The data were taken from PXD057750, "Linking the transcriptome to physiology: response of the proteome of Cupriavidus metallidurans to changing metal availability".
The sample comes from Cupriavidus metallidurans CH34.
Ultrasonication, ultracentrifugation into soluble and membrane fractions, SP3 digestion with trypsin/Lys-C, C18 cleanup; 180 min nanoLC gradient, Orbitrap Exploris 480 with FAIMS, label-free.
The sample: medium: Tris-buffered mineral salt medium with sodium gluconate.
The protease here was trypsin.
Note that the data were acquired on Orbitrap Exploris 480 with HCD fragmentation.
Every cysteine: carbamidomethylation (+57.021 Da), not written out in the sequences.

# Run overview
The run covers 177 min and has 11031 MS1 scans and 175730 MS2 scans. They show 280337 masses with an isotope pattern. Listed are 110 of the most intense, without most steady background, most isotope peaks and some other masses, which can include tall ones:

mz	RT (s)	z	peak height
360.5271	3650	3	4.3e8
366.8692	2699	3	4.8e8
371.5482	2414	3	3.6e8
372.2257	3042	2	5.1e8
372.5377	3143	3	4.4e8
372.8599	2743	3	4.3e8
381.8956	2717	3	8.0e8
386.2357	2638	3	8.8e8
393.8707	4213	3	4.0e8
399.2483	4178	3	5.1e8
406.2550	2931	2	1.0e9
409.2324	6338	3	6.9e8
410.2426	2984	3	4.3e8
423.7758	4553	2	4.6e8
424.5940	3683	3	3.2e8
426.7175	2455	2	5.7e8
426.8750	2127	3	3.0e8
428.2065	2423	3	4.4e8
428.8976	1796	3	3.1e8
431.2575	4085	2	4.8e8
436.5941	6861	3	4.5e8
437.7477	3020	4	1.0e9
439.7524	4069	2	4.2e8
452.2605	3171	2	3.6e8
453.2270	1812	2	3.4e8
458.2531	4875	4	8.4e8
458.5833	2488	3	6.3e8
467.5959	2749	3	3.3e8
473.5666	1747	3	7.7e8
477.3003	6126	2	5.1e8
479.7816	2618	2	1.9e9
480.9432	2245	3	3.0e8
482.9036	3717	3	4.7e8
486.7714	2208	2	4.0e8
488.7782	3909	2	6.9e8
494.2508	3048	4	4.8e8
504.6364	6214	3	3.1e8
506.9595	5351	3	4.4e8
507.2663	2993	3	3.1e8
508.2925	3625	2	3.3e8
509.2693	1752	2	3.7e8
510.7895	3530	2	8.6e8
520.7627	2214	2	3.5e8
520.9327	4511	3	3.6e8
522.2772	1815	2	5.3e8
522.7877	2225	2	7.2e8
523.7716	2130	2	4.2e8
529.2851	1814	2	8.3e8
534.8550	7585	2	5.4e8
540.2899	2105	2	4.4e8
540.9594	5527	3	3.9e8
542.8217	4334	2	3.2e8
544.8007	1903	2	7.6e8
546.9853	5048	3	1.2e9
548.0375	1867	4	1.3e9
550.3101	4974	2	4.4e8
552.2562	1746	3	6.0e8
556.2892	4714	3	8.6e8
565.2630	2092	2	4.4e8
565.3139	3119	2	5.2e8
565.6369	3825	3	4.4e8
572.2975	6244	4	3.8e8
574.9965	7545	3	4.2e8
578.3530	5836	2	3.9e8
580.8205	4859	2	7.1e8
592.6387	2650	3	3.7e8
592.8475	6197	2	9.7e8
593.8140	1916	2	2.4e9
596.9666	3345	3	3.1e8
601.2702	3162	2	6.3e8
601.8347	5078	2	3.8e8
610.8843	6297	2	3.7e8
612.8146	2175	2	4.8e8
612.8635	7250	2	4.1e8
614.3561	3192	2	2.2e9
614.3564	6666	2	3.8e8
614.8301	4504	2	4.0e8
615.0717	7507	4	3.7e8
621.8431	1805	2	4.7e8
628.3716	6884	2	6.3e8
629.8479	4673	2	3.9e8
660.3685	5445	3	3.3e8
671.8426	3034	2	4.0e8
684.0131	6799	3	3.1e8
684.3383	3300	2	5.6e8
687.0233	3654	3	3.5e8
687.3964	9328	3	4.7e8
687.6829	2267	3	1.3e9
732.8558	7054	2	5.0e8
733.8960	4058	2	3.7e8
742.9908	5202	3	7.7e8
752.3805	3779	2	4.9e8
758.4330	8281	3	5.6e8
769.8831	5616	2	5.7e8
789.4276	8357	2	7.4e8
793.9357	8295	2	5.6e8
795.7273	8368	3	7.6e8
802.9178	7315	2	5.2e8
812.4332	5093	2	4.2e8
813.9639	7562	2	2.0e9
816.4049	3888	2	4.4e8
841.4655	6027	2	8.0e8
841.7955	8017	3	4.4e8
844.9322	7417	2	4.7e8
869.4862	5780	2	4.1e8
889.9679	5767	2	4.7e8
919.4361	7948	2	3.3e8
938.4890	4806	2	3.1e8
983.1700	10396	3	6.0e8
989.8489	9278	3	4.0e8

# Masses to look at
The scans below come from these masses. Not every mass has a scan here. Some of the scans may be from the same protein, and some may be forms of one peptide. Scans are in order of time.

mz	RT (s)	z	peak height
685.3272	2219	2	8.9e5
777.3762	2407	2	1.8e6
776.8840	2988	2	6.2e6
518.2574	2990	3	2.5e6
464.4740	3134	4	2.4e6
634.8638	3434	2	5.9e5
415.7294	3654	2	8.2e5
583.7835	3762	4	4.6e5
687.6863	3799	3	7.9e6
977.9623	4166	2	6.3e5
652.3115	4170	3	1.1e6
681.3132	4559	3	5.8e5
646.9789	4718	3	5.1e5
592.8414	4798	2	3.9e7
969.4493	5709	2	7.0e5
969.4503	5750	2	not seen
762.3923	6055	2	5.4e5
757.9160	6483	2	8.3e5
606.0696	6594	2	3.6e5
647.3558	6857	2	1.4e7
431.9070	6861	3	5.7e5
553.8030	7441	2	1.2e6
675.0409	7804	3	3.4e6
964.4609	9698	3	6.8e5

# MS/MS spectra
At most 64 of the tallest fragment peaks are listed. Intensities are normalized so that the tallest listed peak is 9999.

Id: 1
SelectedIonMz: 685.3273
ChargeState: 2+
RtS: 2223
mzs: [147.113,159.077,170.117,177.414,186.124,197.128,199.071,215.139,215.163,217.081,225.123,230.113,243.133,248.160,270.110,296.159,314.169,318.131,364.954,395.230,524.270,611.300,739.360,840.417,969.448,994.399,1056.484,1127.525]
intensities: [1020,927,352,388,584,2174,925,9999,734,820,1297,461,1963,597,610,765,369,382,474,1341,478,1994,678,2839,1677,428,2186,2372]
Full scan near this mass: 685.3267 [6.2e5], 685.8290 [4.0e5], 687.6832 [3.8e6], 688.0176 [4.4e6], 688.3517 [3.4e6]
Interpreted peaks:
| m/z | ion |
|---|---|
| 147.113 | y1 +K |
| 248.160 | y2 +T |
| 395.230 | y3 +F |
| 524.270 | y4 +E |
| 611.300 | y5 +S |
| 739.360 | y6 +Q |
| 840.417 | y7 +T |
| 969.448 | y8 +E |
| 1056.484 | y9 +S |
| 1127.525 | y10 +A |
| 243.133 | b2 +EI |
| 314.169 | b3 +A |
| 225.123 | b2-H2O |
| 296.159 | b3-H2O |
| 215.139 | a2 |
| 159.077 | int. AS |
| 199.071 | int. SE-H2O |
| 217.081 | int. SE |
| 230.113 | int. TQ |
| 318.131 | int. SET |
Interpretation: EIASETQSEFTK
Confidence: secure

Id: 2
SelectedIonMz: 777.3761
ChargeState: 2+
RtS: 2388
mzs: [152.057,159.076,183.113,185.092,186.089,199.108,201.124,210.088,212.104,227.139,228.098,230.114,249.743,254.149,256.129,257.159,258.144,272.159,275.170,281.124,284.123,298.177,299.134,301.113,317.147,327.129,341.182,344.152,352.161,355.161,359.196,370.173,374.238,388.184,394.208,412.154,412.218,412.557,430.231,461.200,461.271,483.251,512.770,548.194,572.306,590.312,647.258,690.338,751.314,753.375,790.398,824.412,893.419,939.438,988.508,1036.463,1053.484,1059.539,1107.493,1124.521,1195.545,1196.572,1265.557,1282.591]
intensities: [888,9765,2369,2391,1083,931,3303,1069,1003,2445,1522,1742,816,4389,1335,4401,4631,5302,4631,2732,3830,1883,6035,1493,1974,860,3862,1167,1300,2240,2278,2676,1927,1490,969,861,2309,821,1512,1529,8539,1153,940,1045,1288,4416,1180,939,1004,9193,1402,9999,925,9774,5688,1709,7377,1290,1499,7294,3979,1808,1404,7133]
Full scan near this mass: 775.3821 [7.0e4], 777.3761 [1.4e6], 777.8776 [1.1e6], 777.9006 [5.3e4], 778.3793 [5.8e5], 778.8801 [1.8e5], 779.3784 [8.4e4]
Interpreted peaks:
| m/z | ion |
|---|---|
| 275.170 | y2 +QK |
| 374.238 | y3 +V |
| 461.271 | y4 +S |
| 590.312 | y5 +E |
| 753.375 | y6 +Y |
| 824.412 | y7 +A |
| 939.438 | y8 +N[Deamidated] |
| 1053.484 | y9 +N |
| 1124.521 | y10 +A |
| 1195.545 | y11 +A |
| 1282.591 | y12 +S |
| 159.076 | b2 +SA |
| 272.159 | b3 +I |
| 359.196 | b4 +S |
| 430.231 | b5 +A |
| 257.159 | y2-H2O |
| 258.144 | y2-NH3 |
| 572.306 | y5-H2O |
| 1036.463 | y9-NH3 |
| 1107.493 | y10-NH3 |
| 1265.557 | y12-NH3 |
| 254.149 | b3-H2O |
| 341.182 | b4-H2O |
| 412.218 | b5-H2O |
| 483.251 | b6-H2O |
| 183.113 | int. IS-H2O |
| 186.089 | int. AN |
| 201.124 | int. IS |
| 212.104 | int. SAA-H2O |
| 230.114 | int. SAA |
| 301.113 | int. ANN[Deamidated] |
Interpretation: SAISAANN[Deamidated]AYESVQK
Confidence: secure

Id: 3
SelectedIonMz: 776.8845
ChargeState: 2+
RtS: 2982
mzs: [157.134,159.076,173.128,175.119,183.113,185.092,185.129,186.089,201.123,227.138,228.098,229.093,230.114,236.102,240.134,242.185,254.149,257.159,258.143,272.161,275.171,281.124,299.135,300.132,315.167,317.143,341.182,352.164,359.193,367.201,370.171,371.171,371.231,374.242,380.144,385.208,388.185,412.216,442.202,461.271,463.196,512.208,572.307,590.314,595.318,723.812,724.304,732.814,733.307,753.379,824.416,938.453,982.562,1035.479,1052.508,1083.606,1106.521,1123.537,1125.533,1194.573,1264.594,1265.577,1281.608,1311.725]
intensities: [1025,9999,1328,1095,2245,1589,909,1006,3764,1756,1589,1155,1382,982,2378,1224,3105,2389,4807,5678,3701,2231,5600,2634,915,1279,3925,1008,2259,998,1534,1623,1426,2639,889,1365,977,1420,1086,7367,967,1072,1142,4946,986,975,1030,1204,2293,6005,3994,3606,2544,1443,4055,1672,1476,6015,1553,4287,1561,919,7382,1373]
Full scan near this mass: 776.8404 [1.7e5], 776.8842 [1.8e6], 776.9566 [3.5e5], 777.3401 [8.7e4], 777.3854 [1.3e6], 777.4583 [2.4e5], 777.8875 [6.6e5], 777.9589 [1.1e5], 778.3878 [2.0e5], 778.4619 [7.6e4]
Compared with scan 2, this peptide measures about 0.98 Da lighter. Shared peaks include that scan's b3, b4, y2, y3, y4, y5, y6 and y7. Moved by the same mass: scan 2's y8 to 938.453, y9 to 1052.508, y10 to 1123.537, y11 to 1194.573, y12 to 1281.608.
Interpreted peaks:
| m/z | ion |
|---|---|
| 275.171 | y2 +QK |
| 374.242 | y3 +V |
| 461.271 | y4 +S |
| 590.314 | y5 +E |
| 753.379 | y6 +Y |
| 824.416 | y7 +A |
| 938.453 | y8 +N |
| 1052.508 | y9 +N |
| 1123.537 | y10 +A |
| 1194.573 | y11 +A |
| 1281.608 | y12 +S |
| 159.076 | b2 +SA |
| 272.161 | b3 +I |
| 359.193 | b4 +S |
| 257.159 | y2-H2O |
| 258.143 | y2-NH3 |
| 572.307 | y5-H2O |
| 1035.479 | y9-NH3 |
| 1106.521 | y10-NH3 |
| 254.149 | b3-H2O |
| 341.182 | b4-H2O |
| 412.216 | b5-H2O |
| 157.134 | int. AI-CO |
| 173.128 | int. IS-CO |
| 183.113 | int. IS-H2O |
| 185.129 | int. AI |
| 186.089 | int. AN |
| 201.123 | int. IS |
| 229.093 | int. NN |
| 230.114 | int. SAA |
| 300.132 | int. ANN |
| 315.167 | int. SVQ |
| 380.144 | int. YES |
| 463.196 | int. NNAY |
Interpretation: SAISAANNAYESVQK
Confidence: secure

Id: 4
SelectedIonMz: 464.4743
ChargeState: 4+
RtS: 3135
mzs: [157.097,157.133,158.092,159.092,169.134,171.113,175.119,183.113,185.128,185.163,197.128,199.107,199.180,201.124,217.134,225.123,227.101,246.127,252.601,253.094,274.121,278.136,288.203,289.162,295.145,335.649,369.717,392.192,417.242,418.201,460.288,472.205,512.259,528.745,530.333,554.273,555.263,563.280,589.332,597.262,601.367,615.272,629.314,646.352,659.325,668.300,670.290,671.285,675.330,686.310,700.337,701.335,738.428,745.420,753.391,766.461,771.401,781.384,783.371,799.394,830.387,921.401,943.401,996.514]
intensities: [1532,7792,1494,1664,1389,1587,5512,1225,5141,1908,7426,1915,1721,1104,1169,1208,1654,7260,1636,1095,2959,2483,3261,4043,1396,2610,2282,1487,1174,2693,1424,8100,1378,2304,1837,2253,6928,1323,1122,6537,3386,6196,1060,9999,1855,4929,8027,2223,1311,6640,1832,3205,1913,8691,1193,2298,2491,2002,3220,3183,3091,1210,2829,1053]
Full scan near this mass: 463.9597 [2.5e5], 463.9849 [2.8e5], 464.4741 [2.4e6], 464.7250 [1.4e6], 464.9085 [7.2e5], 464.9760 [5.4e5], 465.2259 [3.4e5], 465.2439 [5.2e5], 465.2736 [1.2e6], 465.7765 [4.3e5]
Interpreted peaks:
| m/z | ion |
|---|---|
| 175.119 | y1 +R |
| 289.162 | y3 +GG |
| 418.201 | y4 +E |
| 555.263 | y5 +H |
| 278.136 | y5²⁺ |
| 670.290 | y6 +D |
| 335.649 | y6²⁺ |
| 783.371 | y7 +I |
| 392.192 | y7²⁺ |
| 943.401 | y8 +C |
| 472.205 | y8²⁺ |
| 528.745 | y9²⁺ +I |
| 615.272 | b5 |
| 686.310 | b6 +A |
| 799.394 | b7 +L |
| 158.092 | y1-NH3 |
| 597.262 | b5-H2O |
| 668.300 | b6-H2O |
| 781.384 | b7-H2O |
| 201.124 | a2 |
| 771.401 | a7 |
| 157.133 | int. AL-CO |
| 185.128 | int. AL |
| 246.127 | int. IC-CO |
| 253.094 | int. DH |
| 274.121 | int. IC |
Interpretation: EVRDDALICIDHEGGR
Confidence: secure

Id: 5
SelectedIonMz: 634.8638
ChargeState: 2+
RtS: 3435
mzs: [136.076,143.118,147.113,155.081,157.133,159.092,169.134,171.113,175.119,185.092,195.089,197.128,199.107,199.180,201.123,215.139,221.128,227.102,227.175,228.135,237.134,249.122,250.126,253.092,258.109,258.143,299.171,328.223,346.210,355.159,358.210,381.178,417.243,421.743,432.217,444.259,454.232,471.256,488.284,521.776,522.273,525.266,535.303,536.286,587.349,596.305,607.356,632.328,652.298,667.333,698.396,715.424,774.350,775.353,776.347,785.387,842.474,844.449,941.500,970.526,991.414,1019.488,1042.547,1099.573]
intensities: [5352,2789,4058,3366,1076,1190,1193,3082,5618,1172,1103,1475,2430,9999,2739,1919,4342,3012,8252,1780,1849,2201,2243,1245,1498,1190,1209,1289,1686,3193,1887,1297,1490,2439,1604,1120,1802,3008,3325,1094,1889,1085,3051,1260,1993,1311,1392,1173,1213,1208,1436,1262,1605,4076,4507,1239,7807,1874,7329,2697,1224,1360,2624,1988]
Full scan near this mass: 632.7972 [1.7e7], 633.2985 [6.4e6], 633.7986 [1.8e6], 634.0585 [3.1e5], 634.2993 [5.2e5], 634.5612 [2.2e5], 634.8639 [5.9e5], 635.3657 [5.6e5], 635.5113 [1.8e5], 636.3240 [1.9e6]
Interpreted peaks:
| m/z | ion |
|---|---|
| 147.113 | y1 +K |
| 346.210 | y3 +AQ |
| 417.243 | y4 +A |
| 488.284 | y5 +A |
| 587.349 | y6 +V |
| 358.210 | y7²⁺ +Q |
| 844.449 | y8 +E |
| 941.500 | y9 +P |
| 471.256 | y9²⁺ |
| 1042.547 | y10 +T |
| 521.776 | y10²⁺ |
| 227.175 | b2 +IL |
| 328.223 | b3 +T |
| 258.143 | y2-NH3 |
| 698.396 | y7-NH3 |
| 199.180 | a2 |
| 299.171 | int. QVA |
| 355.159 | int. PEQ |
| 454.232 | int. PEQV |
| 525.266 | int. PEQVA |
| 596.305 | int. PEQVAA |
Interpretation: ILTPEQVAAAQK
Confidence: secure

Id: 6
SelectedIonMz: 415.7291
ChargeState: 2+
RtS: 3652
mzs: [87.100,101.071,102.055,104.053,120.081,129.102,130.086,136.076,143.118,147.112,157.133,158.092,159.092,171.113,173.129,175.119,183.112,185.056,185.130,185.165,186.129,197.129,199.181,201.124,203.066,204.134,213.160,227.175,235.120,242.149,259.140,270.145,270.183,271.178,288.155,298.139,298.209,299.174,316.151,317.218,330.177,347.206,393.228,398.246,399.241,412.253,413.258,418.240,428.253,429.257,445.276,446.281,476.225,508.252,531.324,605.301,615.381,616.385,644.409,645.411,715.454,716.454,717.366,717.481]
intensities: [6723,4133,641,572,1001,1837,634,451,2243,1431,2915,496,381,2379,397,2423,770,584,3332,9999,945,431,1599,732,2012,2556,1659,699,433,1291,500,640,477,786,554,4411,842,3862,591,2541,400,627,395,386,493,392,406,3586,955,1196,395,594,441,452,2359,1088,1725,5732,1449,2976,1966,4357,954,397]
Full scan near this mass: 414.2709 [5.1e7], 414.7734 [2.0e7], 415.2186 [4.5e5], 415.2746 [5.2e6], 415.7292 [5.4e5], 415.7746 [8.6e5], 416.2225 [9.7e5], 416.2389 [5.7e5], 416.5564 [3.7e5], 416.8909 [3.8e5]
Interpreted peaks:
| m/z | ion |
|---|---|
| 175.119 | y1 +R |
| 476.225 | y3 +WD |
| 717.366 | y6 +GAL |
| 171.113 | b2 +LG |
| 242.149 | b3 +A |
| 158.092 | y1-NH3 |
| 143.118 | a2 |
| 159.092 | imm(W) |
Interpretation: LGALWDR
Confidence: uncertain
Another precursor seems to contribute: IVGLQLGK (2+, m/z 414.27): y1 147.112, y2 204.134, b2 213.160, b3 270.183, y3 317.218, y4 445.276, y6 615.381

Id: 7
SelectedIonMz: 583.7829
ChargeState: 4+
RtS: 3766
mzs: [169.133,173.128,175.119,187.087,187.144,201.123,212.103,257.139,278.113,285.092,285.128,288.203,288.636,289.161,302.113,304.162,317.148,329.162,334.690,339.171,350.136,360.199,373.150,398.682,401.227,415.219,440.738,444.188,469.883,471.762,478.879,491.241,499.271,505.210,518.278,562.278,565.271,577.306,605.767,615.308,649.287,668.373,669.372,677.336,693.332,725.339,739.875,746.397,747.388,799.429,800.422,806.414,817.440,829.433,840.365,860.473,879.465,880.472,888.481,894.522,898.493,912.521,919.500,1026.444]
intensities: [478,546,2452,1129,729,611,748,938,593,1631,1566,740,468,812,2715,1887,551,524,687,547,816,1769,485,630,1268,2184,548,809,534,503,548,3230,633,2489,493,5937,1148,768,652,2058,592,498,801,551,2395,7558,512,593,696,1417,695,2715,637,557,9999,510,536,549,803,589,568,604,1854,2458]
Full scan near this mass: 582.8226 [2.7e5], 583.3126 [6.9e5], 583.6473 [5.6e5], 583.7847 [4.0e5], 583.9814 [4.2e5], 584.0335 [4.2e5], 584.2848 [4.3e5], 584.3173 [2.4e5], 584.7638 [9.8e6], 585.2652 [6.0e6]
Interpreted peaks:
| m/z | ion |
|---|---|
| 175.119 | y1 +R |
| 304.162 | y2 +E |
| 615.308 | y5 +PVD |
| 799.429 | y7 +AI |
| 898.493 | y8 +V |
| 518.278 | y9²⁺ +H |
| 288.636 | b5²⁺ |
| 317.148 | b6²⁺ +G |
| 398.682 | b7²⁺ +Y |
| 605.767 | b11²⁺ |
| 649.287 | b12²⁺ +S |
| 478.879 | b13³⁺ +H |
| 880.472 | y8-H2O |
| 257.139 | a2 |
Interpretation: HFPGHGYVEADSHVAIPVDER
Confidence: secure
Another precursor seems to contribute: AAWDYAMAGGR (2+, m/z 584.76): y3 289.161, b3 329.162, y4 360.199, b4 444.188, y5 491.241, y6 562.278, y7 725.339, y8 840.365, y9 1026.444

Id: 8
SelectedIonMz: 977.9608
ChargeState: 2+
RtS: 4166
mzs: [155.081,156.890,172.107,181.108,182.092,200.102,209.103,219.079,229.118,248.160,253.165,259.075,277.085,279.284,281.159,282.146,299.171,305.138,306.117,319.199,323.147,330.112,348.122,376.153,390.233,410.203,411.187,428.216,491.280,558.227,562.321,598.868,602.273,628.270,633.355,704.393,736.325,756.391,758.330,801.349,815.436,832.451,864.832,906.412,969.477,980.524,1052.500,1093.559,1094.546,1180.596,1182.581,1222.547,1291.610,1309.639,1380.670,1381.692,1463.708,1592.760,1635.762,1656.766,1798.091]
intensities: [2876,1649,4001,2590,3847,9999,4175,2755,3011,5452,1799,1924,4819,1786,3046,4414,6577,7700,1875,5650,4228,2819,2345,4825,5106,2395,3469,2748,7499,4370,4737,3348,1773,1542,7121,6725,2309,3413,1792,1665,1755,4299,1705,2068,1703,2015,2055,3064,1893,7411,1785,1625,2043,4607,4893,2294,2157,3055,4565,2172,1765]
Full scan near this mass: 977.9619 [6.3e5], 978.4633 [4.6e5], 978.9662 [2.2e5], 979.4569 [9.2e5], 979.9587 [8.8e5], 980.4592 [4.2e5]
Interpreted peaks:
| m/z | ion |
|---|---|
| 248.160 | y2 +TK |
| 319.199 | y3 +A |
| 390.233 | y4 +A |
| 491.280 | y5 +T |
| 562.321 | y6 +A |
| 633.355 | y7 +A |
| 704.393 | y8 +A |
| 832.451 | y9 +Q |
| 1093.559 | y11 +NF |
| 1180.596 | y12 +S |
| 1309.639 | y13 +E |
| 1380.670 | y14 +A |
| 1656.766 | y16 +EM[Oxidation] |
| 200.102 | b2 +QA |
| 299.171 | b3 +V |
| 428.216 | b4 +E |
| 815.436 | y9-NH3 |
| 1291.610 | y13-H2O |
| 1463.708 | y15-CH4SO |
| 1592.760 | y16-CH4SO |
| 182.092 | b2-H2O |
| 281.159 | b3-H2O |
| 282.146 | b3-NH3 |
| 410.203 | b4-H2O |
| 411.187 | b4-NH3 |
| 558.227 | b5-NH3 |
| 628.270 | b6-H2O |
| 172.107 | a2 |
| 219.079 | int. M[Oxidation]A |
| 229.118 | int. VE |
| 259.075 | int. EM[Oxidation]-H2O |
| 277.085 | int. EM[Oxidation] |
| 330.112 | int. EM[Oxidation]A-H2O |
| 348.122 | int. EM[Oxidation]A |
| 376.153 | int. VEM[Oxidation] |
Interpretation: QAVEM[Oxidation]AESNFQAAATAATK
Confidence: secure

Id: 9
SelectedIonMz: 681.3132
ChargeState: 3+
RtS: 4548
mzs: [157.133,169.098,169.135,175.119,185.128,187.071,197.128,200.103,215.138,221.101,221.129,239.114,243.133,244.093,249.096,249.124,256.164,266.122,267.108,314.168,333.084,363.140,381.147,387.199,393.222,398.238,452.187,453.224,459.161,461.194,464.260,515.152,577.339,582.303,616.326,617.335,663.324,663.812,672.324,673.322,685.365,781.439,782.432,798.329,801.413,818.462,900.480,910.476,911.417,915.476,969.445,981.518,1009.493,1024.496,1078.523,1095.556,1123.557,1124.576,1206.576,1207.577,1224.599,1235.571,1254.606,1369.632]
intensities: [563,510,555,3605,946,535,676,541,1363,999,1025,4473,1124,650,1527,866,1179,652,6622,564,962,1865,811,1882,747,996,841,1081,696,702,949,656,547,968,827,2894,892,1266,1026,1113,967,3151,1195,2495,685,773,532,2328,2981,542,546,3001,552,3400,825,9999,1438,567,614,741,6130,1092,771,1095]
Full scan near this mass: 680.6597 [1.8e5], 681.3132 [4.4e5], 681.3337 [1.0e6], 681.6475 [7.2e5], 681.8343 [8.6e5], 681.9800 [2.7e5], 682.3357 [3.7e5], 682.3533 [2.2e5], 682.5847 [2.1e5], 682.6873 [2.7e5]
Interpreted peaks:
| m/z | ion |
|---|---|
| 175.119 | y1 +R |
| 387.199 | y3 +PD |
| 798.329 | y6 +CNH |
| 911.417 | y7 +I |
| 1024.496 | y8 +L |
| 1123.557 | y9 +V |
| 1254.606 | y10 +M |
| 1369.632 | y11 +D |
| 256.164 | b3 +AAL |
Interpretation: AALEAGCDMVLICNHPDR
Confidence: secure

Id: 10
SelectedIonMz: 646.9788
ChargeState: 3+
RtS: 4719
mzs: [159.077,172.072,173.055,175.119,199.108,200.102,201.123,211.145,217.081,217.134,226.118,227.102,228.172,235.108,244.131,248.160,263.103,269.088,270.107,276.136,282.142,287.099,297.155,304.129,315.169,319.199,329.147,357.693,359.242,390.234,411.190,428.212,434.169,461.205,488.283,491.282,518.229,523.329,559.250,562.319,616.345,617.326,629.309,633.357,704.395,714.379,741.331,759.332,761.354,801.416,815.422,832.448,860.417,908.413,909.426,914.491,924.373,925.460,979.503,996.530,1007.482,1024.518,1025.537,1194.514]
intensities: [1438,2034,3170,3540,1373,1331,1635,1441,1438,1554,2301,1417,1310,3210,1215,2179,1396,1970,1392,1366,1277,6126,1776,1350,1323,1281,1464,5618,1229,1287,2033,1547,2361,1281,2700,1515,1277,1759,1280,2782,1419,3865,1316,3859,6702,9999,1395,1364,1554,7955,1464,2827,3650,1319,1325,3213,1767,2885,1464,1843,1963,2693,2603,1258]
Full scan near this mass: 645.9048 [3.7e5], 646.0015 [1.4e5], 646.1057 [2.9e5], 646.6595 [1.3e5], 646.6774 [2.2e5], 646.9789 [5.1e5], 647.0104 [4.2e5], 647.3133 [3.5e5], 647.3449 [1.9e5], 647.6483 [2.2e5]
Relative to scan 8, the neutral mass is about 15.99 Da lighter. The peaks in common include that scan's y2, y3, y4, y5, y6, y7, y8 and y9.
Interpreted peaks:
| m/z | ion |
|---|---|
| 248.160 | y2 +TK |
| 319.199 | y3 +A |
| 390.234 | y4 +A |
| 491.282 | y5 +T |
| 562.319 | y6 +A |
| 633.357 | y7 +A |
| 704.395 | y8 +A |
| 832.448 | y9 +Q |
| 979.503 | y10 +F |
| 200.102 | b2 +QA |
| 428.212 | b4 +VE |
| 559.250 | b5 +M |
| 759.332 | b7 +AE |
| 815.422 | y9-NH3 |
| 282.142 | b3-NH3 |
| 411.190 | b4-NH3 |
| 741.331 | b7-H2O |
| 226.118 | int. AAT-H2O |
| 244.131 | int. AAT |
Interpretation: QAVEMAESNFQAAATAATK
Confidence: secure

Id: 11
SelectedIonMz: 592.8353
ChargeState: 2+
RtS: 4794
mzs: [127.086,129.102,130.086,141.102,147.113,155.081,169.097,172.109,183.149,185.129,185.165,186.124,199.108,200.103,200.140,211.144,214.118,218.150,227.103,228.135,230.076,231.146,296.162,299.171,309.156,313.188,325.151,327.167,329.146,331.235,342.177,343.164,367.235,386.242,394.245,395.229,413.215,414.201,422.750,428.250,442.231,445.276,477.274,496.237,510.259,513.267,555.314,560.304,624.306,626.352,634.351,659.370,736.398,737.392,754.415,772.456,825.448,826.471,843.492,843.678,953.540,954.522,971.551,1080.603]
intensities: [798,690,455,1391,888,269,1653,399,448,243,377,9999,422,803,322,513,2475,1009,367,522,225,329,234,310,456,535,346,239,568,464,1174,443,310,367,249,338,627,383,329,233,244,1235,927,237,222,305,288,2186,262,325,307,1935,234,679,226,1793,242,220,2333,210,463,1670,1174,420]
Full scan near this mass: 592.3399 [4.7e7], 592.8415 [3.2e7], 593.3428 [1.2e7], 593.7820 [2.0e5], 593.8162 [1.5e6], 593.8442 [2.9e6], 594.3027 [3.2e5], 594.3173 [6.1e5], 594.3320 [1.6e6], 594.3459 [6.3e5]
Interpreted peaks:
| m/z | ion |
|---|---|
| 147.113 | y1 +K |
| 218.150 | y2 +A |
| 331.235 | y3 +L |
| 445.276 | y4 +N |
| 560.304 | y5 +D |
| 659.370 | y6 +V |
| 772.456 | y7 +L |
| 843.492 | y8 +A |
| 971.551 | y9 +Q |
| 214.118 | b2 +NV |
| 342.177 | b3 +Q |
| 413.215 | b4 +A |
| 129.102 | y1-H2O |
| 130.086 | y1-NH3 |
| 200.140 | y2-H2O |
| 428.250 | y4-NH3 |
| 826.471 | y8-NH3 |
| 953.540 | y9-H2O |
| 954.522 | y9-NH3 |
| 477.274 | y9-H2O²⁺ |
| 325.151 | b3-NH3 |
| 186.124 | a2 |
| 172.109 | int. QA-CO |
| 185.129 | int. AL |
| 200.103 | int. QA |
| 228.135 | int. VQ |
| 230.076 | int. DN |
| 299.171 | int. VQA |
| 313.188 | int. QAL |
| 329.146 | int. VDN |
| 414.201 | int. DNLA |
| 442.231 | int. LVDN |
Interpretation: NVQALVDNLAK
Confidence: secure

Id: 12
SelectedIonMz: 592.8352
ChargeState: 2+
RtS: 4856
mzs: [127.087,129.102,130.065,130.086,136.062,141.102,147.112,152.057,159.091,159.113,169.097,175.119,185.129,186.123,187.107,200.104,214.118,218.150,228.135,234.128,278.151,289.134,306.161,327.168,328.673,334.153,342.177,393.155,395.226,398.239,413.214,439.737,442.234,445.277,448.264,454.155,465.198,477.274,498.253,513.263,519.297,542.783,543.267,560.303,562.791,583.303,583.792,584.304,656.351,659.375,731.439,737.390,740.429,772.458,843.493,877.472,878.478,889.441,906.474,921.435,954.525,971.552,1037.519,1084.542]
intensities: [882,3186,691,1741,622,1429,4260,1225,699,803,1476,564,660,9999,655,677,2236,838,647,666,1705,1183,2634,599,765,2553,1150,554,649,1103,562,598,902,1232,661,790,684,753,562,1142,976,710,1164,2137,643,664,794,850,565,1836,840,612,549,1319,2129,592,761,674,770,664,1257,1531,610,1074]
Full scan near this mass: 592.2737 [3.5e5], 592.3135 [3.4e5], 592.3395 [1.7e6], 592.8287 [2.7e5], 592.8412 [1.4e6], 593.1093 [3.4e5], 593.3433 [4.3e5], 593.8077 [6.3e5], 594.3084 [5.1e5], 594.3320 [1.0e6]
Same precursor as scan 11. Shared peaks include scan 11's y1, y2, y4, y5, y6, y7, y8 and y9.
Interpreted peaks:
| m/z | ion |
|---|---|
| 147.112 | y1 +K |
| 218.150 | y2 +A |
| 445.277 | y4 +NL |
| 560.303 | y5 +D |
| 659.375 | y6 +V |
| 772.458 | y7 +L |
| 843.493 | y8 +A |
| 971.552 | y9 +Q |
| 214.118 | b2 +NV |
| 342.177 | b3 +Q |
| 413.214 | b4 +A |
| 129.102 | y1-H2O |
| 130.086 | y1-NH3 |
| 954.525 | y9-NH3 |
| 477.274 | y9-H2O²⁺ |
| 186.123 | a2 |
| 185.129 | int. AL |
| 200.104 | int. QA |
| 228.135 | int. VQ |
Interpretation: NVQALVDNLAK
Confidence: secure

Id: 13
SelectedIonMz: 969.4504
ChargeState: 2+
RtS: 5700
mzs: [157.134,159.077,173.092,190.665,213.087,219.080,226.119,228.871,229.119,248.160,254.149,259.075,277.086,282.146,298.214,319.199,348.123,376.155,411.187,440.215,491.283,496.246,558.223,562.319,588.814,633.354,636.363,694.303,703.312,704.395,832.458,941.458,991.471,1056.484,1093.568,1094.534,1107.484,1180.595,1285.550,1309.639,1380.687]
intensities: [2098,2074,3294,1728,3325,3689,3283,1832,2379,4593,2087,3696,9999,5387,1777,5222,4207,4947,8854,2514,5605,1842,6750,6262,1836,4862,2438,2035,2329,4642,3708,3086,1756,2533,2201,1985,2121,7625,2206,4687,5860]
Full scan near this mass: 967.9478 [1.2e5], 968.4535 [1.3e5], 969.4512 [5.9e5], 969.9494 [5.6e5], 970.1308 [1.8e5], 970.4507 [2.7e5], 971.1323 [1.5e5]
Compared with scan 8, the neutral mass is about 17.02 Da lighter. The peaks in common include scan 8's y6, y7, y8, y9, y11, y12, y13 and y14. Moved by the same mass: scan 8's b3 to 282.146, b4 to 411.187.
Interpreted peaks:
| m/z | ion |
|---|---|
| 248.160 | y2 +TK |
| 319.199 | y3 +A |
| 491.283 | y5 +TA |
| 562.319 | y6 +A |
| 633.354 | y7 +A |
| 704.395 | y8 +A |
| 832.458 | y9 +Q |
| 1093.568 | y11 +NF |
| 1180.595 | y12 +S |
| 1309.639 | y13 +E |
| 1380.687 | y14 +A |
| 282.146 | b3 +[Gln->pyro-Glu]-QAV |
| 411.187 | b4 +E |
| 558.223 | b5 +M[Oxidation] |
| 694.303 | b7-CH4SO |
| 254.149 | a3 |
| 173.092 | int. AT |
| 219.080 | int. M[Oxidation]A |
| 229.119 | int. VE |
| 259.075 | int. EM[Oxidation]-H2O |
| 277.086 | int. EM[Oxidation] |
| 348.123 | int. EM[Oxidation]A |
| 376.155 | int. VEM[Oxidation] |
Interpretation: [Gln->pyro-Glu]-QAVEM[Oxidation]AESNFQAAATAATK
Confidence: secure

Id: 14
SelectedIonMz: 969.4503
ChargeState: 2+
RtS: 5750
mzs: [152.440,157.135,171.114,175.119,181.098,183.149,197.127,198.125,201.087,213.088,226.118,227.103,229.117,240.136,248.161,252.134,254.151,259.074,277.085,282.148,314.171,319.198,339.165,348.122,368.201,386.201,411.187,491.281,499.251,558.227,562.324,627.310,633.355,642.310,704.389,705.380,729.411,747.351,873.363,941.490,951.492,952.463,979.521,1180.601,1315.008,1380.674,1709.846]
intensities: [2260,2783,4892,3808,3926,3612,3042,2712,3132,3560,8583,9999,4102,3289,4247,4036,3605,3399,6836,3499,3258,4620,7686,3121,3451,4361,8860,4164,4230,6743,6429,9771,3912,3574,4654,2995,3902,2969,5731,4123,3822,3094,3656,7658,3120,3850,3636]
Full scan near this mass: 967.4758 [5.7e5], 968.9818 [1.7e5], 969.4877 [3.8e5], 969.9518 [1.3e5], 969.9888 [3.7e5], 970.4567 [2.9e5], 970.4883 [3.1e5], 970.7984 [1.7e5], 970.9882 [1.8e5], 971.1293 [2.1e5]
The same precursor as scan 13. Shared peaks include that scan's y2, y3, y5, y6, y7, y8, y12 and y14.
Interpreted peaks:
| m/z | ion |
|---|---|
| 248.161 | y2 +TK |
| 319.198 | y3 +A |
| 491.281 | y5 +TA |
| 562.324 | y6 +A |
| 633.355 | y7 +A |
| 704.389 | y8 +A |
| 979.521 | y10 +FQ |
| 1180.601 | y12 +SN |
| 1380.674 | y14 +AE |
| 282.148 | b3 +[Gln->pyro-Glu]-QAV |
| 411.187 | b4 +E |
| 558.227 | b5 +M[Oxidation] |
| 254.151 | a3 |
| 348.122 | int. EM[Oxidation]A |
Interpretation: [Gln->pyro-Glu]-QAVEM[Oxidation]AESNFQAAATAATK
Confidence: secure

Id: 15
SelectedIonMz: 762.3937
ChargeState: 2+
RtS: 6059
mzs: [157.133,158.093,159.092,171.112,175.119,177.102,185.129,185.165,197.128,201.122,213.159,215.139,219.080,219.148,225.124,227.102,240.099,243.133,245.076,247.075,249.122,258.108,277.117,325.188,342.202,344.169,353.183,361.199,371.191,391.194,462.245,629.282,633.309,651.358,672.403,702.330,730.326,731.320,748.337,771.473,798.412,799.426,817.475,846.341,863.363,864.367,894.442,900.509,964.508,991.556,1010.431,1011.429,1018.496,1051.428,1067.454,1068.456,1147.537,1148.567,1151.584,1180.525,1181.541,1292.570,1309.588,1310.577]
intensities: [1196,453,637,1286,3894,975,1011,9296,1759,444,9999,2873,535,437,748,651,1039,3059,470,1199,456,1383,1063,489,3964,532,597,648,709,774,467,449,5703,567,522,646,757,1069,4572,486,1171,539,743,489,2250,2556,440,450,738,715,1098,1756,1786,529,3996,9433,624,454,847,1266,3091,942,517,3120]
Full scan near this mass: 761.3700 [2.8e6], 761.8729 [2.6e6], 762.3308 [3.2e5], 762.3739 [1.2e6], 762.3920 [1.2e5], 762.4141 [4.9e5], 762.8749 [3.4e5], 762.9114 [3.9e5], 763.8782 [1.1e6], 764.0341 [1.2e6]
Interpreted peaks:
| m/z | ion |
|---|---|
| 175.119 | y1 +R |
| 672.403 | y6 |
| 771.473 | y7 +V |
| 991.556 | y9 +GY |
| 1151.584 | y10 +C |
| 171.112 | b2 +VA |
| 158.093 | y1-NH3 |
Interpretation: VAMACGYVLAAELR
Confidence: uncertain
Another precursor seems to contribute: MDEEGYFFITDR (2+, m/z 761.83): b2 247.075, y3 391.194, y6 798.412, y8 1018.496, y9 1147.537

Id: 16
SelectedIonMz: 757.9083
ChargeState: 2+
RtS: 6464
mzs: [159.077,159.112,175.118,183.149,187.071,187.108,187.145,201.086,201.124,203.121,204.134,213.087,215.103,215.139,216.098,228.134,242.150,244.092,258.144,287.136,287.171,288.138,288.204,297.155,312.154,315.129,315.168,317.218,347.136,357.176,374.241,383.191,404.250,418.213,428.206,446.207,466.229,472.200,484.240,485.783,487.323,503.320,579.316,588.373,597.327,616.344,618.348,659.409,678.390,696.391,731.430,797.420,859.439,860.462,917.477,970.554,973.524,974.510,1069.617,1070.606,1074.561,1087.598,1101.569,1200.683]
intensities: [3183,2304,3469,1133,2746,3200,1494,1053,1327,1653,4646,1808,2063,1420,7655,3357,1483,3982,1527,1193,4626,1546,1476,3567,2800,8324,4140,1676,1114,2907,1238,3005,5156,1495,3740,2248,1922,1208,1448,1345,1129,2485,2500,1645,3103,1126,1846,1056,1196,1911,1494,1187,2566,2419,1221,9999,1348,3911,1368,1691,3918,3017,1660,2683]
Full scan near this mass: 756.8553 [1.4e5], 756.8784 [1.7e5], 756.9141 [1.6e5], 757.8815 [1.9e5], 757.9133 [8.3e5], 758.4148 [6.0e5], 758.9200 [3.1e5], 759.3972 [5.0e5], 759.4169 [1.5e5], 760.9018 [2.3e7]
Interpreted peaks:
| m/z | ion |
|---|---|
| 204.134 | y2 +GK |
| 317.218 | y3 +I |
| 404.250 | y4 +S |
| 503.320 | y5 +V |
| 618.348 | y6 +D |
| 731.430 | y7 +L |
| 974.510 | y9 +NE |
| 1087.598 | y10 +L |
| 1200.683 | y11 +L |
| 187.071 | b2 +AD |
| 315.129 | b3 +Q |
| 187.108 | y2-NH3 |
| 159.077 | a2 |
| 287.136 | a3 |
| 258.144 | int. SIG |
| 357.176 | int. DQL |
| 472.200 | int. NELD |
Interpretation: ADQLLNELDVSIGK
Confidence: secure
Another precursor seems to contribute: SAGVMVPDVATLVQK (2+, m/z 757.92): b3 216.098, b4 315.168, y3 374.241, b5 446.207, y4 487.323, y5 588.373, y6 659.409, y9 970.554, y10 1069.617

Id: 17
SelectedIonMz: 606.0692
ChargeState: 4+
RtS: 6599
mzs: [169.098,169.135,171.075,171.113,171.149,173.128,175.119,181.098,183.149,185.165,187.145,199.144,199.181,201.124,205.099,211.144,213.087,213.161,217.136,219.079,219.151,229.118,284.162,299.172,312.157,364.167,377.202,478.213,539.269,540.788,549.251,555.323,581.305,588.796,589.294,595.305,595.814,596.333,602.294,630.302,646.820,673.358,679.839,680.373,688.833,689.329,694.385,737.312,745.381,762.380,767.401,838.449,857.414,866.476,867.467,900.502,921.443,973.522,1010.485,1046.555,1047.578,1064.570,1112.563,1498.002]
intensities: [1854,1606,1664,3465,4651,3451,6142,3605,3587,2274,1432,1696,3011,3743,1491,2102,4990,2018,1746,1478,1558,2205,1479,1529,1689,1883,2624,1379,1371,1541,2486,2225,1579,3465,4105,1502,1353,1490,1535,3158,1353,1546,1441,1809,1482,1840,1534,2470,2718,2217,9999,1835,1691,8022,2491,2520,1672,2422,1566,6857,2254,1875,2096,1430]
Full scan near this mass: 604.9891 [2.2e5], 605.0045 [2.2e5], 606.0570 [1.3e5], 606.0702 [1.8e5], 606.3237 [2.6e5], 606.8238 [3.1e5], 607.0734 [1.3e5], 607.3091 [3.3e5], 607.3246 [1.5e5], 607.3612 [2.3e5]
Interpreted peaks:
| m/z | ion |
|---|---|
| 364.167 | y3 +CGK |
| 478.213 | y4 +N |
| 549.251 | y5 +A |
| 737.312 | y7 +GM |
| 921.443 | y9 +LA |
| 581.305 | y22⁴⁺ |
| 199.144 | b2 +VV |
| 866.476 | b8 |
| 694.385 | b13²⁺ |
| 171.149 | a2 |
Interpretation: VVTMLANHLTHGLLLAGMANCGK
Confidence: probable

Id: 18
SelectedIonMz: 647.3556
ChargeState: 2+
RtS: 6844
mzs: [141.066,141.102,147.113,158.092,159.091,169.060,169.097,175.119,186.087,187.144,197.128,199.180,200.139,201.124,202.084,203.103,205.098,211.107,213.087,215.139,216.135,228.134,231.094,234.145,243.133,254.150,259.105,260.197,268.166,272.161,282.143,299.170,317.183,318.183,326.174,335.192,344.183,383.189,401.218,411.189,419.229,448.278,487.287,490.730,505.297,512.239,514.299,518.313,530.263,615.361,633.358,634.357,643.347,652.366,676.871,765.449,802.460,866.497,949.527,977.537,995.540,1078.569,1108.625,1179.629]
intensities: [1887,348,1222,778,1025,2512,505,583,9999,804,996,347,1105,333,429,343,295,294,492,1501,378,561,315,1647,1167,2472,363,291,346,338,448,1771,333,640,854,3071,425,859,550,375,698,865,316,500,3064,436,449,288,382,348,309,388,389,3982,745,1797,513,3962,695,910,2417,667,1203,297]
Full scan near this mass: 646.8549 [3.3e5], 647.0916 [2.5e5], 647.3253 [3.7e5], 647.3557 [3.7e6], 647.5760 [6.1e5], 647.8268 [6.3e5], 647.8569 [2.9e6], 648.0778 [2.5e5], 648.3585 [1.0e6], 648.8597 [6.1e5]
Interpreted peaks:
| m/z | ion |
|---|---|
| 147.113 | y1 +K |
| 234.145 | y2 +S |
| 335.192 | y3 +T |
| 448.278 | y4 +L |
| 505.297 | y5 +G |
| 652.366 | y6 +F |
| 765.449 | y7 +L |
| 866.497 | y8 +T |
| 995.540 | y9 +E |
| 1108.625 | y10 +L |
| 186.087 | b2 +AN |
| 299.170 | b3 +L |
| 216.135 | y2-H2O |
| 317.183 | y3-H2O |
| 487.287 | y5-H2O |
| 634.357 | y6-H2O |
| 977.537 | y9-H2O |
| 169.060 | b2-NH3 |
| 282.143 | b3-NH3 |
| 411.189 | b4-NH3 |
| 512.239 | b5-NH3 |
| 158.092 | a2 |
| 187.144 | int. TL-CO |
| 197.128 | int. TL-H2O |
| 200.139 | int. NL-CO |
| 205.098 | int. FG |
| 215.139 | int. TL |
| 228.134 | int. NL |
| 243.133 | int. LE |
| 254.150 | int. GLT-H2O |
| 272.161 | int. GLT |
| 318.183 | int. LFG |
| 344.183 | int. LET |
| 419.229 | int. TLFG |
Interpretation: ANLETLFGLTSK
Confidence: secure

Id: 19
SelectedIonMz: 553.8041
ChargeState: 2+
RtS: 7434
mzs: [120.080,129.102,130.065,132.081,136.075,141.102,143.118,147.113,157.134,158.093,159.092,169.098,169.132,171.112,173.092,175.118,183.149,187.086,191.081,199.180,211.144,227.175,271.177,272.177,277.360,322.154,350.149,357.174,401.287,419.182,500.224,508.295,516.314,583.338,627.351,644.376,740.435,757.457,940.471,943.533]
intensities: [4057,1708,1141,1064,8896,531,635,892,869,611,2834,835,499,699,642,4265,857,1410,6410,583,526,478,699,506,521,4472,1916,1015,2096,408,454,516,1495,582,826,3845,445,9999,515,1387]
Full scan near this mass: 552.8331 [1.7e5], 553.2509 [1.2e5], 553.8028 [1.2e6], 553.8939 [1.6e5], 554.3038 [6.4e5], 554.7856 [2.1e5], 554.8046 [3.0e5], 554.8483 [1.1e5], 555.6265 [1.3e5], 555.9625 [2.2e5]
Interpreted peaks:
| m/z | ion |
|---|---|
| 175.118 | y1 +R |
| 401.287 | y3 +IL |
| 516.314 | y4 +D |
| 644.376 | y5 +Q |
| 757.457 | y6 +L |
| 943.533 | y7 +W |
| 350.149 | b2 +YW |
| 158.093 | y1-NH3 |
| 271.177 | y2-NH3 |
| 627.351 | y5-NH3 |
| 740.435 | y6-NH3 |
| 322.154 | a2 |
| 199.180 | int. IL-CO |
| 227.175 | int. IL |
| 357.174 | int. LQD |
| 136.075 | imm(Y) |
| 159.092 | imm(W) |
Interpretation: YWLQDILR
Confidence: secure

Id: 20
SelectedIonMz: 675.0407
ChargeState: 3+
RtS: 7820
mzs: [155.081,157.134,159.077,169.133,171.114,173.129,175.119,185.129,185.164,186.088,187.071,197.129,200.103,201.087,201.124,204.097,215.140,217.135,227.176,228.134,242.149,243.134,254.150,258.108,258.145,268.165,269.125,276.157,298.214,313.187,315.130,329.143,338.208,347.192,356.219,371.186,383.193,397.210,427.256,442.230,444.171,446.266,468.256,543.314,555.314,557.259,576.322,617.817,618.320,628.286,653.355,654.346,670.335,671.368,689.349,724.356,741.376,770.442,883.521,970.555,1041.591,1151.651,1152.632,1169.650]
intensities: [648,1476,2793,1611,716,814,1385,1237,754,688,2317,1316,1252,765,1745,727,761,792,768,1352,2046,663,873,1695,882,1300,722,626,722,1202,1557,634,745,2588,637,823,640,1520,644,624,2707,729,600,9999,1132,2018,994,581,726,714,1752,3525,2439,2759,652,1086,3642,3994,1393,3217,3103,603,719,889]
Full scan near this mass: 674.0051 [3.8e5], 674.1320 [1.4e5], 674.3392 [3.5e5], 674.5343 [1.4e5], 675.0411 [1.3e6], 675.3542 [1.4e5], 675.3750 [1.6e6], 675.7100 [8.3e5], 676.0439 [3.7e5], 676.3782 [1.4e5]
Interpreted peaks:
| m/z | ion |
|---|---|
| 276.157 | y2 +EK |
| 347.192 | y3 +A |
| 446.266 | y4 +V |
| 543.314 | y5 +P |
| 671.368 | y6 +Q |
| 770.442 | y7 +V |
| 883.521 | y8 +L |
| 970.555 | y9 +S |
| 1041.591 | y10 +A |
| 1169.650 | y11 +Q |
| 187.071 | b2 +DA |
| 315.130 | b3 +Q |
| 444.171 | b4 +E |
| 557.259 | b5 +L |
| 670.335 | b6 +L |
| 741.376 | b7 +A |
| 258.145 | y2-H2O |
| 653.355 | y6-H2O |
| 654.346 | y6-NH3 |
| 1151.651 | y11-H2O |
| 1152.632 | y11-NH3 |
| 576.322 | y11-H2O²⁺ |
| 724.356 | b7-NH3 |
| 159.077 | a2 |
| 157.134 | int. LA-CO |
| 169.133 | int. PV-CO |
| 171.114 | int. VA |
| 173.129 | int. SL-CO |
| 185.129 | int. LA |
| 197.129 | int. PV |
| 200.103 | int. AQ |
| 201.087 | int. AE |
| 201.124 | int. SL |
| 215.140 | int. EL-CO |
| 227.176 | int. LL |
| 228.134 | int. VQ |
| 242.149 | int. IQ |
| 243.134 | int. EL |
| 258.108 | int. QE |
| 268.165 | int. PVA |
| 298.214 | int. LLA |
| 313.187 | int. AIQ |
| 329.143 | int. AQE |
| 338.208 | int. ELL-H2O |
| 356.219 | int. ELL |
| 397.210 | int. PVAE |
| 427.256 | int. ELLA |
| 442.230 | int. AQEL |
Interpretation: DAQELLAIQASLVQPVAEK
Confidence: secure

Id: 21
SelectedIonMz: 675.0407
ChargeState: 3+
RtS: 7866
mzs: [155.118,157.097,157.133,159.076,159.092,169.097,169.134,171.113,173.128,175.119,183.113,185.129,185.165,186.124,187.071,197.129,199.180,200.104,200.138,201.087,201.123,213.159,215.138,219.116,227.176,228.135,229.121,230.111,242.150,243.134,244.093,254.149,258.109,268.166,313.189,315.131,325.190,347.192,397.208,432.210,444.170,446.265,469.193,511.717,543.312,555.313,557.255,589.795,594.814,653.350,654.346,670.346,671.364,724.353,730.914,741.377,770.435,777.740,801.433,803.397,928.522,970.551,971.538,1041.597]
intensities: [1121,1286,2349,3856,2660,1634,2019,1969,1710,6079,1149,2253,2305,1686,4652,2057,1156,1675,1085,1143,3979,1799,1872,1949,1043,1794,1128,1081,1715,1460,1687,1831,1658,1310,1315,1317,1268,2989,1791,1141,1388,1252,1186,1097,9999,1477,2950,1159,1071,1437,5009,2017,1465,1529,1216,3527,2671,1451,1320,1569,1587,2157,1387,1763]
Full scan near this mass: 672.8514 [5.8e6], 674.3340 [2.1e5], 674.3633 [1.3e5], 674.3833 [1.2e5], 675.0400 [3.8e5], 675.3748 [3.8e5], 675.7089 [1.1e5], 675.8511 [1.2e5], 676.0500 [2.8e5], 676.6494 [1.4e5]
Same precursor as scan 20. Shared peaks include that scan's b7, y3, y4, y5, y6, y7, y9 and y10.
Interpreted peaks:
| m/z | ion |
|---|---|
| 347.192 | y3 +AEK |
| 446.265 | y4 +V |
| 543.312 | y5 +P |
| 671.364 | y6 +Q |
| 770.435 | y7 +V |
| 970.551 | y9 +SL |
| 1041.597 | y10 +A |
| 187.071 | b2 +DA |
| 315.131 | b3 +Q |
| 444.170 | b4 +E |
| 557.255 | b5 +L |
| 670.346 | b6 +L |
| 741.377 | b7 +A |
| 653.350 | y6-H2O |
| 654.346 | y6-NH3 |
| 724.353 | b7-NH3 |
| 159.076 | a2 |
| 268.166 | int. PVA |
| 313.189 | int. AIQ |
| 397.208 | int. PVAE |
Interpretation: DAQELLAIQASLVQPVAEK
Confidence: secure

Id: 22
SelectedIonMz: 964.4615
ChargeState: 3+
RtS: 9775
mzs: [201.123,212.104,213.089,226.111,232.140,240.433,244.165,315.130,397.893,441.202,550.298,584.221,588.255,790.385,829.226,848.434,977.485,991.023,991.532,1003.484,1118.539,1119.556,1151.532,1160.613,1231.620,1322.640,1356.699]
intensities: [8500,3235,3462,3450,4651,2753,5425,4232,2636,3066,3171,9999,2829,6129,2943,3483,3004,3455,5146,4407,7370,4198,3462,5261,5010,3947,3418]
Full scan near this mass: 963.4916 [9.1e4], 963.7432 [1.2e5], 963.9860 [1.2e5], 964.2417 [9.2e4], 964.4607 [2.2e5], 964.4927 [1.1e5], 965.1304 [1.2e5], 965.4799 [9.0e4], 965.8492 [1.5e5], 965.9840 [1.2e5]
Interpreted peaks: none
Interpretation: no confident match

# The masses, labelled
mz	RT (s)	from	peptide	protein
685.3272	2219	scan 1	EIASETQSEFTK	phaP
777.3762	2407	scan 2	SAISAANN[Deamidated]AYESVQK	phaP
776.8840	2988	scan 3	SAISAANNAYESVQK	phaP
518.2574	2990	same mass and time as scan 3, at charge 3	SAISAANNAYESVQK	phaP
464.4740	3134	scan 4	EVRDDALICIDHEGGR	nagZ
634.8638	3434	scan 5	ILTPEQVAAAQK	phaP
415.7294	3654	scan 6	LGALWDR (uncertain)	nagZ, if the peptide is right
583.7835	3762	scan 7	HFPGHGYVEADSHVAIPVDER	nagZ
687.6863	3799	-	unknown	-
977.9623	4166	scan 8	QAVEM[Oxidation]AESNFQAAATAATK	phaP
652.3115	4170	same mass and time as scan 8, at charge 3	QAVEM[Oxidation]AESNFQAAATAATK	phaP
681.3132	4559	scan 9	AALEAGCDMVLICNHPDR	nagZ
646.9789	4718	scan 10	QAVEMAESNFQAAATAATK	phaP
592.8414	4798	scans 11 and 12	NVQALVDNLAK	phaP
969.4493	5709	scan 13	[Gln->pyro-Glu]-QAVEM[Oxidation]AESNFQAAATAATK	phaP
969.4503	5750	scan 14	[Gln->pyro-Glu]-QAVEM[Oxidation]AESNFQAAATAATK	phaP
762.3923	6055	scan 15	VAMACGYVLAAELR (uncertain)	nagZ, if the peptide is right
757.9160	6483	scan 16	ADQLLNELDVSIGK	nagZ
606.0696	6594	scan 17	VVTMLANHLTHGLLLAGMANCGK	nagZ
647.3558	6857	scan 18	ANLETLFGLTSK	phaP
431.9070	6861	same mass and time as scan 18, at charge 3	ANLETLFGLTSK	phaP
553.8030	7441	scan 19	YWLQDILR	nagZ
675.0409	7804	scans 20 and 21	DAQELLAIQASLVQPVAEK	phaP
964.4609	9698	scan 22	unknown	-

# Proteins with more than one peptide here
- Scans 1, 2, 3, 5, 8, 10, 11, 12, 13, 14, 18, 20 and 21: 7 peptides of Phasin (PHA-granule associated protein) (phaP, Q1LP40). These scans cover residues 2-25, 60-78, 88-99, 111-121, 136-150 and 154-172 of its 192 residues.
- Scans 4, 7, 9, 16, 17 and 19: 6 peptides of Beta-hexosaminidase (nagZ, Q1LKN6). These scans cover residues 60-75, 153-196, 239-246 and 277-308 of its 349 residues. Scans 6 and 15 may belong here too.